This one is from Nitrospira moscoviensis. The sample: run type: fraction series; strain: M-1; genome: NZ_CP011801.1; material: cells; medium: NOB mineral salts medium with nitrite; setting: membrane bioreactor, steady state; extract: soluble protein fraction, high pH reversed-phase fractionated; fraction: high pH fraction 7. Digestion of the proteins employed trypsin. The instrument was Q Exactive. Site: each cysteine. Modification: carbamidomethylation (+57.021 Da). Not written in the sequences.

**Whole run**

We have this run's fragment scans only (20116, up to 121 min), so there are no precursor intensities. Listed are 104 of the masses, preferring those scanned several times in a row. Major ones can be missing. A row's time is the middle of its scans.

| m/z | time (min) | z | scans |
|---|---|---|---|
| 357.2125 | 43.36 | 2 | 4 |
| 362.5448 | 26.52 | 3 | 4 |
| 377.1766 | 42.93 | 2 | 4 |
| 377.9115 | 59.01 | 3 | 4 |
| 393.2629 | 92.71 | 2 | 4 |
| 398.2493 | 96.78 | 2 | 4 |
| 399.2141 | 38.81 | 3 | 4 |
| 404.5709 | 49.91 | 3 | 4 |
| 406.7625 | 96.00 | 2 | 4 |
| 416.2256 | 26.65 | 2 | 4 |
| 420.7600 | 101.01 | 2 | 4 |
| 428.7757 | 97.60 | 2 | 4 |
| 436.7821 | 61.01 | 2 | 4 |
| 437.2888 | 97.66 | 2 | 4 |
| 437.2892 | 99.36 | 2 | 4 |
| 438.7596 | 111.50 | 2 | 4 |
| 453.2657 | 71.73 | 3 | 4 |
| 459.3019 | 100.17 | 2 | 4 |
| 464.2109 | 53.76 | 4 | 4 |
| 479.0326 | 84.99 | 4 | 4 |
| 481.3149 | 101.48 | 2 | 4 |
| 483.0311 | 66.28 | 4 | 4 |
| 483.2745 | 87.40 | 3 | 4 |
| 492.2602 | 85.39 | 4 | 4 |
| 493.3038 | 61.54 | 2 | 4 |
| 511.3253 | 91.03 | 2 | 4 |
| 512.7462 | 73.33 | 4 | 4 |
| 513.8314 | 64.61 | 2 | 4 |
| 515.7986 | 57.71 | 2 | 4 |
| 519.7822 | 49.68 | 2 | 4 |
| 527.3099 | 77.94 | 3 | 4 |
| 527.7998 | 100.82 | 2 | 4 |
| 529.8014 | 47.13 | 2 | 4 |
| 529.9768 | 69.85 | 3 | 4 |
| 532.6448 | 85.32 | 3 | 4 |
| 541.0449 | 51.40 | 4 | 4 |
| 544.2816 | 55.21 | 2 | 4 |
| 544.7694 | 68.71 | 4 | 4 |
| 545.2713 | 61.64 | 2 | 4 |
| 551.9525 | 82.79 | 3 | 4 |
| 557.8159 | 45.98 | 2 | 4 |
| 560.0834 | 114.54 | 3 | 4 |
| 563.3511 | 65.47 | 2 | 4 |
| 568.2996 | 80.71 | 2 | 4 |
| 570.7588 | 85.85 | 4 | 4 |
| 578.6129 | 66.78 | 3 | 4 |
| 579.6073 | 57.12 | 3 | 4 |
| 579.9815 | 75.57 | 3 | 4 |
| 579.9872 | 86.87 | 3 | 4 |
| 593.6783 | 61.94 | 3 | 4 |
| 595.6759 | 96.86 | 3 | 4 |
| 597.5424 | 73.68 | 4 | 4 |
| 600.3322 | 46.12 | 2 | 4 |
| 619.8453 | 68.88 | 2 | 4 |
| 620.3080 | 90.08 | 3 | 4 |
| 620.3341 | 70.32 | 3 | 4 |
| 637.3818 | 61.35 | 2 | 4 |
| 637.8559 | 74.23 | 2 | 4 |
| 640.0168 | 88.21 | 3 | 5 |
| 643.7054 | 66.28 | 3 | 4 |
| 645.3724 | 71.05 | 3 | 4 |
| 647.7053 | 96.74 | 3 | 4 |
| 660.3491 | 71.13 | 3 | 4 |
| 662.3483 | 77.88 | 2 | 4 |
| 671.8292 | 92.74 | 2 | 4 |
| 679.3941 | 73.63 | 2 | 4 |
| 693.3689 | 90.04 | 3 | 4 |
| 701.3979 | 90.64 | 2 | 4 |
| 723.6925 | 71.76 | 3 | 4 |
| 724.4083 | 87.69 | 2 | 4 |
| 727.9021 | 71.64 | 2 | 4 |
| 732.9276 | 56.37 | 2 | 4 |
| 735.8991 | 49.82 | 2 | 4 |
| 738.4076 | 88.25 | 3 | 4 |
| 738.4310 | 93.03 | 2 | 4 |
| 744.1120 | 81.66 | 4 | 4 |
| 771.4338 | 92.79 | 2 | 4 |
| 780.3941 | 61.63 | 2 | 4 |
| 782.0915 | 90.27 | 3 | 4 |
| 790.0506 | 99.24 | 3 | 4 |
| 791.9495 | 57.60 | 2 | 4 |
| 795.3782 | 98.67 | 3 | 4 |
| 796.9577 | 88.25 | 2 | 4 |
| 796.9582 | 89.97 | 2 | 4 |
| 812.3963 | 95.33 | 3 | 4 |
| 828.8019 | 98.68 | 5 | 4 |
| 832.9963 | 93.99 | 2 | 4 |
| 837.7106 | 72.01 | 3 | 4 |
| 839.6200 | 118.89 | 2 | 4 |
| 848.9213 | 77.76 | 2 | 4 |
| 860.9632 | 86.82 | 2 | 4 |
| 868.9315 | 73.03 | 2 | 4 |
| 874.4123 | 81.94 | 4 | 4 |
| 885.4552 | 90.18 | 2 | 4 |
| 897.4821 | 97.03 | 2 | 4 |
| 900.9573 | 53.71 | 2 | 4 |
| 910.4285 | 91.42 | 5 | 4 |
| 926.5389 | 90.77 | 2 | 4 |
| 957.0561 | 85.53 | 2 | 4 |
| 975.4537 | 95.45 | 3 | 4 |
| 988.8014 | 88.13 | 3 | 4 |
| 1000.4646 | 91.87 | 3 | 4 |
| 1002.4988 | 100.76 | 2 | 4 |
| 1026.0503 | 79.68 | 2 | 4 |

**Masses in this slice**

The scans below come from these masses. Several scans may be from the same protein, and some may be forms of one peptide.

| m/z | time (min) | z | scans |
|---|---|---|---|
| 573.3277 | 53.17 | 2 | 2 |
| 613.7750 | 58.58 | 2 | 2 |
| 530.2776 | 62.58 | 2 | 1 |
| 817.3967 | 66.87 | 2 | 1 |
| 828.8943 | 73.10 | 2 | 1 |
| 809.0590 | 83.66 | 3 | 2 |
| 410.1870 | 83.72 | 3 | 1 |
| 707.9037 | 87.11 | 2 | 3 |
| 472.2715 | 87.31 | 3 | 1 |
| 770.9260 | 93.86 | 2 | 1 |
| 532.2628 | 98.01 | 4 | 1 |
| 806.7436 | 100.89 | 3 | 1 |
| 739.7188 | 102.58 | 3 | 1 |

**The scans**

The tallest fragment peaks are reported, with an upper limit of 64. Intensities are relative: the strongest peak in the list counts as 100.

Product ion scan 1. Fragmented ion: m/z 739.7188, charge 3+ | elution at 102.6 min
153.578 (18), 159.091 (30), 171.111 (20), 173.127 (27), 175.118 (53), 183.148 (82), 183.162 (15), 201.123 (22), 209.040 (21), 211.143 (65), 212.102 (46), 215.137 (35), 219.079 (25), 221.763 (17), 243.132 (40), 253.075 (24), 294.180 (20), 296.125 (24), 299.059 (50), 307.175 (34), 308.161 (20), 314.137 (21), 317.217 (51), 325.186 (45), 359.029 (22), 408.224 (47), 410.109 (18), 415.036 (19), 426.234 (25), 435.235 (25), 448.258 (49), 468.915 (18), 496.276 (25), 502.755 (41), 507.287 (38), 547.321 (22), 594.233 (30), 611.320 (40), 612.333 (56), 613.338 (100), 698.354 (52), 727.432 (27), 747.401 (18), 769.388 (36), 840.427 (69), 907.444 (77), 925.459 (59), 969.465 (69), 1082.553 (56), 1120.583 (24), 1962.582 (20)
Peptide call: NPLTVSPDTPILEAASYMGLK
Chance of being right: 0.99
Peak annotations: y3 at 317.217; y4 at 448.258; y5 at 611.320; y6 at 698.354; y7 at 769.388; y8 at 840.427; y9 at 969.465; y10 at 1082.553; b2 at 212.102; b3 at 325.186; b4 at 426.234; b6 at 612.333; b9 at 925.459; b3-H2O at 307.175; b3-NH3 at 308.161; b4-H2O at 408.224; b5-H2O at 507.287; b9-H2O at 907.444; int. GL at 171.111; int. TV-CO at 173.127; int. PL-CO at 183.148; int. TV at 201.123; int. PL at 211.143; int. LT at 215.137; int. LE at 243.132

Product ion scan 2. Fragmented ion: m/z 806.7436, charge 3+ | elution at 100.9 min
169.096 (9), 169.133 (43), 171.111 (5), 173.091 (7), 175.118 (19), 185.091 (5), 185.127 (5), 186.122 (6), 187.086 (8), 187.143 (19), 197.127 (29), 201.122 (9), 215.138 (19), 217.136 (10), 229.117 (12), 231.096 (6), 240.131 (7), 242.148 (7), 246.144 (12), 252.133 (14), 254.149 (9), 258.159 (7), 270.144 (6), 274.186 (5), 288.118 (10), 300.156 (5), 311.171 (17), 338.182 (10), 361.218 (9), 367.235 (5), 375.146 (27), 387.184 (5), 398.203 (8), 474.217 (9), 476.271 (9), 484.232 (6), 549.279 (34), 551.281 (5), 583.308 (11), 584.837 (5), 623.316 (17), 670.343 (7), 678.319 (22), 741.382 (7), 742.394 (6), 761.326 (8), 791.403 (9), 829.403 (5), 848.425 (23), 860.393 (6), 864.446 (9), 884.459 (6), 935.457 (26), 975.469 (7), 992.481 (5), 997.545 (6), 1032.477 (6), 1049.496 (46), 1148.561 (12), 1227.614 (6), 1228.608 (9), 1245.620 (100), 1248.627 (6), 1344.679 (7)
Peptide call: GMWVSEAVTLVPVNSGLEGMSVR
Chance of being right: 0.99
Peak annotations: y1 at 175.118; y2 at 274.186; y3 at 361.218; y5 at 549.279; y6 at 678.319; y7 at 791.403; y8 at 848.425; y9 at 935.457; y10 at 1049.496; y11 at 1148.561; y12 at 1245.620; y12^2 at 623.316; y13 at 1344.679; b3 at 375.146; b4 at 474.217; b7 at 761.326; b8 at 860.393; y10-NH3 at 1032.477; y12-H2O at 1227.614; int. VP-CO at 169.133; int. AV at 171.111; int. TL-CO at 187.143; int. VP at 197.127; int. VT at 201.122; int. TL at 215.138; int. SEA at 288.118; int. EAV at 300.156; int. PVN at 311.171; int. VSEA at 387.184; int. PVNS at 398.203

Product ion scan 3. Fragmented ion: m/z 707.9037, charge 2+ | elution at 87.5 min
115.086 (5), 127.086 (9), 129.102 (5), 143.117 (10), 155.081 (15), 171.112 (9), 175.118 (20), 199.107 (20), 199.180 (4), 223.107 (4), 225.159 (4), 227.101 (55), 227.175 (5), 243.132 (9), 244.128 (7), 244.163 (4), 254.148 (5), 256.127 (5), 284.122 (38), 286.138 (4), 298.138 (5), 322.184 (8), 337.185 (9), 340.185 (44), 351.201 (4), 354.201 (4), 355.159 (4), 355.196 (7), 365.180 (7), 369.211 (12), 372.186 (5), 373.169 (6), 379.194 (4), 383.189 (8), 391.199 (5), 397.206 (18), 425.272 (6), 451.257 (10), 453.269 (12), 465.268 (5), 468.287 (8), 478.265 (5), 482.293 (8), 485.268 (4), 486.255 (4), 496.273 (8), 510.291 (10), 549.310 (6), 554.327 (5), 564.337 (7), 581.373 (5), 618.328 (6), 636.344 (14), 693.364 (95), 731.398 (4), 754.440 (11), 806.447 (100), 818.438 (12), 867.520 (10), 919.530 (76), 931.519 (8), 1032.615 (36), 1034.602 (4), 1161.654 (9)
Peptide call: VGPELLIGSNIFR
Chance of being right: 0.99
Peak annotations: y1 at 175.118; y2 at 322.184; y4 at 549.310; y5 at 636.344; y6 at 693.364; y7 at 806.447; y8 at 919.530; y9 at 1032.615; y10 at 1161.654; b3 at 254.148; b4 at 383.189; b5 at 496.273; y5-H2O at 618.328; b4-H2O at 365.180; b5-H2O at 478.265; a2 at 129.102; a4 at 355.196; int. GP-CO at 127.086; int. IG-CO at 143.117; int. GP at 155.081; int. IG at 171.112; int. PE-CO at 199.107; int. LL-CO at 199.180; int. PE at 227.101; int. LL at 227.175; int. EL at 243.132; int. GPE at 284.122; int. PEL at 340.185; int. IGSN at 372.186; int. GPEL at 397.206; int. PELL at 453.269

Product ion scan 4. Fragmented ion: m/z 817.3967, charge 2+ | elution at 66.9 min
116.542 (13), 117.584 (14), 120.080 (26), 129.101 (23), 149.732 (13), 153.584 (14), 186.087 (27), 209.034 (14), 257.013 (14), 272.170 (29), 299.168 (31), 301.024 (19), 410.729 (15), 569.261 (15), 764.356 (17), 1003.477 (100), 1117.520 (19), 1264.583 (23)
Peptide call: LANAFNPAAAAGVMCR
Chance of being right: 0.90
Peak annotations: y7 at 764.356; y10 at 1003.477; y11 at 1117.520; y12 at 1264.583; b3 at 299.168; int. AN at 186.087; imm F at 120.080

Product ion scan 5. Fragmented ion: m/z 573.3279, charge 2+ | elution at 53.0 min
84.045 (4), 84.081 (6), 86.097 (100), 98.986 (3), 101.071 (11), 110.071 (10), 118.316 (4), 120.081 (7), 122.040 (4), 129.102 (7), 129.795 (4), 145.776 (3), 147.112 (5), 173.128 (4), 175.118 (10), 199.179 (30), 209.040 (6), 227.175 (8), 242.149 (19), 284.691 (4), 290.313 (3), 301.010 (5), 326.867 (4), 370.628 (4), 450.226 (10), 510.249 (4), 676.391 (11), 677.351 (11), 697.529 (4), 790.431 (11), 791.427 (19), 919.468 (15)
Peptide call: IIQDLLSSTR
Chance of being right: 0.99
Peak annotations: y1 at 175.118; y4 at 450.226; y6 at 676.391; y7 at 791.427; y8 at 919.468; b2 at 227.175; a2 at 199.179; int. IQ at 242.149; imm Q-NH3 at 84.045; imm L/I at 86.097; imm Q at 101.071

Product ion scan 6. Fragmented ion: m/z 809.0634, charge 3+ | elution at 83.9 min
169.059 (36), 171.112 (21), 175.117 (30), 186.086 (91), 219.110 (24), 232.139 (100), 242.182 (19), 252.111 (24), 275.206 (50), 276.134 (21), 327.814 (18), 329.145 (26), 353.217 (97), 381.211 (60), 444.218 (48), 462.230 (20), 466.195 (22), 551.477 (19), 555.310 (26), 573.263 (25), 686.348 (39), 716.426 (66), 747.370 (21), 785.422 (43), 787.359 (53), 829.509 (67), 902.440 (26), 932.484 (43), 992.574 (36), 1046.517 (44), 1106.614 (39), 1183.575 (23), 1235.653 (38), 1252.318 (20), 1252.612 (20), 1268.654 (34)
Peptide call: GQLSDWKDALQHNFVLEPDGR
Chance of being right: 0.99
Peak annotations: y1 at 175.117; y2 at 232.139; y4 at 444.218; y5 at 573.263; y6 at 686.348; y7 at 785.422; y8 at 932.484; y9 at 1046.517; y10 at 1183.575; b2 at 186.086; b13^2 at 747.370; b2-NH3 at 169.059

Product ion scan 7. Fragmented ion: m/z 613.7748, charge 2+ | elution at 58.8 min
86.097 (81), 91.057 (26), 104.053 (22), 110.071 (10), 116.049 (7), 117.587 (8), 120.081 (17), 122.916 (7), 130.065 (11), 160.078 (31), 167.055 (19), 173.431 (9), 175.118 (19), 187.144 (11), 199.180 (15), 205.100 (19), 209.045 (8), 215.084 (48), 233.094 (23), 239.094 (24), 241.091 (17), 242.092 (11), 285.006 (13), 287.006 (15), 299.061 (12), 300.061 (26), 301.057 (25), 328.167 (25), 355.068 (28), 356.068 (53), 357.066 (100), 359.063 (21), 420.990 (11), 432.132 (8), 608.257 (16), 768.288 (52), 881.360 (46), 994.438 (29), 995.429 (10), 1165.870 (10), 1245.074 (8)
Peptide call: MTIICSWCR
Chance of being right: 0.99
Peak annotations: y1 at 175.118; y4 at 608.257; y5 at 768.288; b2 at 233.094; b2-H2O at 215.084; b3-H2O at 328.167; a2 at 205.100; imm L/I at 86.097; imm M at 104.053

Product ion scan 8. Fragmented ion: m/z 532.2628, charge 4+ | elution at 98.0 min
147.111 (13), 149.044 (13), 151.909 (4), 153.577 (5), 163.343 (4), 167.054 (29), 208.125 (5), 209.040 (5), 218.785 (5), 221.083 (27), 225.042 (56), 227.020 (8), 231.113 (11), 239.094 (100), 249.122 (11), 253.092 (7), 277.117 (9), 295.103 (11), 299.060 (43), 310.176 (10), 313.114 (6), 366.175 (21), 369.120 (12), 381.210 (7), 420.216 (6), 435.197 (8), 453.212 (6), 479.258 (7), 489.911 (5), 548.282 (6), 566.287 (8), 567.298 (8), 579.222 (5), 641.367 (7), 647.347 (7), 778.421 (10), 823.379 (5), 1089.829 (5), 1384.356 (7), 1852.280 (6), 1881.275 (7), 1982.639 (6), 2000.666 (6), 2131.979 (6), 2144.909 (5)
Peptide call: LDHLSVEFEFMHFLAYK
Chance of being right: 0.99
Peak annotations: y1 at 147.111; y2 at 310.176; y3 at 381.210; y5 at 641.367; y6 at 778.421; b3 at 366.175; b4 at 479.258; b5 at 566.287; b5-H2O at 548.282; b6-H2O at 647.347

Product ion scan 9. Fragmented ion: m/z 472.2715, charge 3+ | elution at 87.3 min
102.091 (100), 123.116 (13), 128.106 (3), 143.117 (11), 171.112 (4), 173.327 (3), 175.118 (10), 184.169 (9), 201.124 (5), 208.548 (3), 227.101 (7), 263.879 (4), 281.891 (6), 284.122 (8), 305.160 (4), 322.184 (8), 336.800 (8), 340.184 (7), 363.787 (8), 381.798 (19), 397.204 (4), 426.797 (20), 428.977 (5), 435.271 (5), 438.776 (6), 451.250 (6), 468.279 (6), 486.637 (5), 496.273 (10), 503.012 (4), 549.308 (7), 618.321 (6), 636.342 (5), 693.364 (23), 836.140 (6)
Same neutral mass as scan 3, at another charge and at about the same time. The peaks in common include that scan's b5, y1, y2, y4, y5 and y6.
Peptide call: VGPELLIGSNIFR
Chance of being right: 0.99
Peak annotations: y1 at 175.118; y2 at 322.184; y3 at 435.271; y4 at 549.308; y5 at 636.342; y6 at 693.364; b5 at 496.273; y2-NH3 at 305.160; a5 at 468.279; int. GPE at 284.122; int. PEL at 340.184; int. GPEL at 397.204

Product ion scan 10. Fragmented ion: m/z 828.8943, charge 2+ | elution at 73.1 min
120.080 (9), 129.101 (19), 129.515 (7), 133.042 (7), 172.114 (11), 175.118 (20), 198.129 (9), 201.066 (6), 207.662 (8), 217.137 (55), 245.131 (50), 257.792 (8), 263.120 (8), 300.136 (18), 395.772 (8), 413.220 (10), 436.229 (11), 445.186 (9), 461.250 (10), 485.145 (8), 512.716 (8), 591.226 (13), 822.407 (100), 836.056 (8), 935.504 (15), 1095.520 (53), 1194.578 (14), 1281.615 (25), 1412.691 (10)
Peptide call: MLMSVCIPTYGQTR
Chance of being right: 0.99
Peak annotations: y1 at 175.118; y4 at 461.250; y7 at 822.407; y8 at 935.504; y9 at 1095.520; y10 at 1194.578; y11 at 1281.615; y12 at 1412.691; b2 at 245.131; b4-H2O at 445.186; a2 at 217.137; imm C(cam) at 133.042

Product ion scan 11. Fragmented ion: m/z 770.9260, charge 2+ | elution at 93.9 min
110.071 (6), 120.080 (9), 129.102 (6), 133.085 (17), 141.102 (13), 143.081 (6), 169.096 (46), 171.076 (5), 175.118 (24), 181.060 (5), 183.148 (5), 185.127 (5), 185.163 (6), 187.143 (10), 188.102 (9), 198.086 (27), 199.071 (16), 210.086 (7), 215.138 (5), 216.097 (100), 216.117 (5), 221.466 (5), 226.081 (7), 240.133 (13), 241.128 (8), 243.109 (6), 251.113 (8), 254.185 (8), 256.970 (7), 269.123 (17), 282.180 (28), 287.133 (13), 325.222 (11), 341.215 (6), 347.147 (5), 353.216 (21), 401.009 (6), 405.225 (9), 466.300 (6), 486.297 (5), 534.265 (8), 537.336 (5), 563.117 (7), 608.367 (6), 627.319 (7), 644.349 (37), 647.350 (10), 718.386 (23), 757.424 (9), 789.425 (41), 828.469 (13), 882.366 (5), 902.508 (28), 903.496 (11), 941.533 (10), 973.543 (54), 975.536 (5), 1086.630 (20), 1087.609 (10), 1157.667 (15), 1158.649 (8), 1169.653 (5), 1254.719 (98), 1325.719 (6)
Peptide call: NTAPAIALAALEVMR
Chance of being right: 0.99
Peak annotations: y1 at 175.118; y3 at 405.225; y4 at 534.265; y5 at 647.350; y6 at 718.386; y7 at 789.425; y8 at 902.508; y9 at 973.543; y10 at 1086.630; y11 at 1157.667; y12 at 1254.719; b2 at 216.097; b3 at 287.133; b2-H2O at 198.086; b2-NH3 at 199.071; b3-H2O at 269.123; a2 at 188.102; int. AP-CO at 141.102; int. AA at 143.081; int. AP at 169.096; int. AI at 185.127; int. APA at 240.133; int. PAI at 282.180; int. APAI at 353.216; int. PAIAL at 466.300; int. PAIALA at 537.336

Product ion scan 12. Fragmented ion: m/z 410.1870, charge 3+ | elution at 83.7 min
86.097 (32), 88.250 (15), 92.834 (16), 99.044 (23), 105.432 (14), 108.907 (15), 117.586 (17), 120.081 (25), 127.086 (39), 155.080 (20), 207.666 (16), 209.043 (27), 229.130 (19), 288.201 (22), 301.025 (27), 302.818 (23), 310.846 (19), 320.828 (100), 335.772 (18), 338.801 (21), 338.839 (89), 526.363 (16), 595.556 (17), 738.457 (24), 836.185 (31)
Peptide call: no confident match

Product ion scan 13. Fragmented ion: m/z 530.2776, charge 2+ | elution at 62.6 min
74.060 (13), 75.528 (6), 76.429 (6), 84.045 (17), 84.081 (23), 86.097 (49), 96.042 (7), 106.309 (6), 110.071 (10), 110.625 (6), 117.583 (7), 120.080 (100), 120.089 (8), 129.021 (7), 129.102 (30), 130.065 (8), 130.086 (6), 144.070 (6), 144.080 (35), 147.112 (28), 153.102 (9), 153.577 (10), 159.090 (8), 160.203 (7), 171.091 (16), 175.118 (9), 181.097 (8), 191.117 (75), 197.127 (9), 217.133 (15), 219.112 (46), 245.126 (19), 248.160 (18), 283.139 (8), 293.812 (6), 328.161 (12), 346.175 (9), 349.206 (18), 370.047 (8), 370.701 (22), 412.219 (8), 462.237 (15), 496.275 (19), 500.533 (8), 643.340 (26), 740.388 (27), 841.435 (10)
Peptide call: AFTPFFTTK
Chance of being right: 0.99
Peak annotations: y1 at 147.112; y2 at 248.160; y3 at 349.206; y4 at 496.275; y5 at 643.340; y6 at 740.388; y6^2 at 370.701; y7 at 841.435; b2 at 219.112; y1-H2O at 129.102; y1-NH3 at 130.086; y7-H2O^2 at 412.219; a2 at 191.117; int. PF-CO at 217.133; int. PF at 245.126; int. FTP-H2O at 328.161; int. FTP at 346.175; imm T at 74.060; imm K-NH3 at 84.081; imm F at 120.080

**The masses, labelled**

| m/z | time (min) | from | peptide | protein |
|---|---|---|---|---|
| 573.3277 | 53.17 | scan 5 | IIQDLLSSTR | histidine kinase (A0A0K2G9Q6) |
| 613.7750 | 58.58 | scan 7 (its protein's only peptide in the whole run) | MTIICSWCR | Uncharacterized protein (A0A0K2GK49) (rests on one peptide) |
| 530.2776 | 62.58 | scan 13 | AFTPFFTTK | histidine kinase (A0A0K2G9Q6) |
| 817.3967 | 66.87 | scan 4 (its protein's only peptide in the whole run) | LANAFNPAAAAGVMCR | Arsenosugar biosynthesis radical SAM protein ArsS-like C-terminal domain-containing protein (A0A0K2GHU4) (rests on one peptide) |
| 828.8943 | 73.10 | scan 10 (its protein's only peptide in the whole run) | MLMSVCIPTYGQTR | Glycosyltransferase 2-like domain-containing protein (A0A0K2GG15) (rests on one peptide) |
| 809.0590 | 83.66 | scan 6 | GQLSDWKDALQHNFVLEPDGR | cpsB |
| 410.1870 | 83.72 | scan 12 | unlabelled | - |
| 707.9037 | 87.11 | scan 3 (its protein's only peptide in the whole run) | VGPELLIGSNIFR | Uncharacterized protein (A0A0K2GII8) (rests on one peptide) |
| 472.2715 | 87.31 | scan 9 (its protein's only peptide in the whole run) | VGPELLIGSNIFR | Uncharacterized protein (A0A0K2GII8) (rests on one peptide) |
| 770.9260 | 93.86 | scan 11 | NTAPAIALAALEVMR | cpsB |
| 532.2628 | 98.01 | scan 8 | LDHLSVEFEFMHFLAYK | Uncharacterized protein (A0A0K2GHC7) |
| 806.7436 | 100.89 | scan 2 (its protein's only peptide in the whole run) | GMWVSEAVTLVPVNSGLEGMSVR | Sulfatase-modifying factor enzyme-like domain-containing protein (A0A0K2GGU1) (rests on one peptide) |
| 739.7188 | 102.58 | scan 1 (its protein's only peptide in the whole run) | NPLTVSPDTPILEAASYMGLK | CBS domain-containing protein (A0A0K2GAE2) (rests on one peptide) |

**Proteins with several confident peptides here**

- Scans 5 and 13: 2 peptides of histidine kinase (NITMOv2_1163, A0A0K2G9Q6). These scans cover residues 196-205 and 325-333 of its 384 residues.
- Scans 6 and 11: 2 peptides of mannose-1-phosphate guanylyltransferase (cpsB, A0A0K2GG84). These scans cover residues 115-150 of its 525 residues.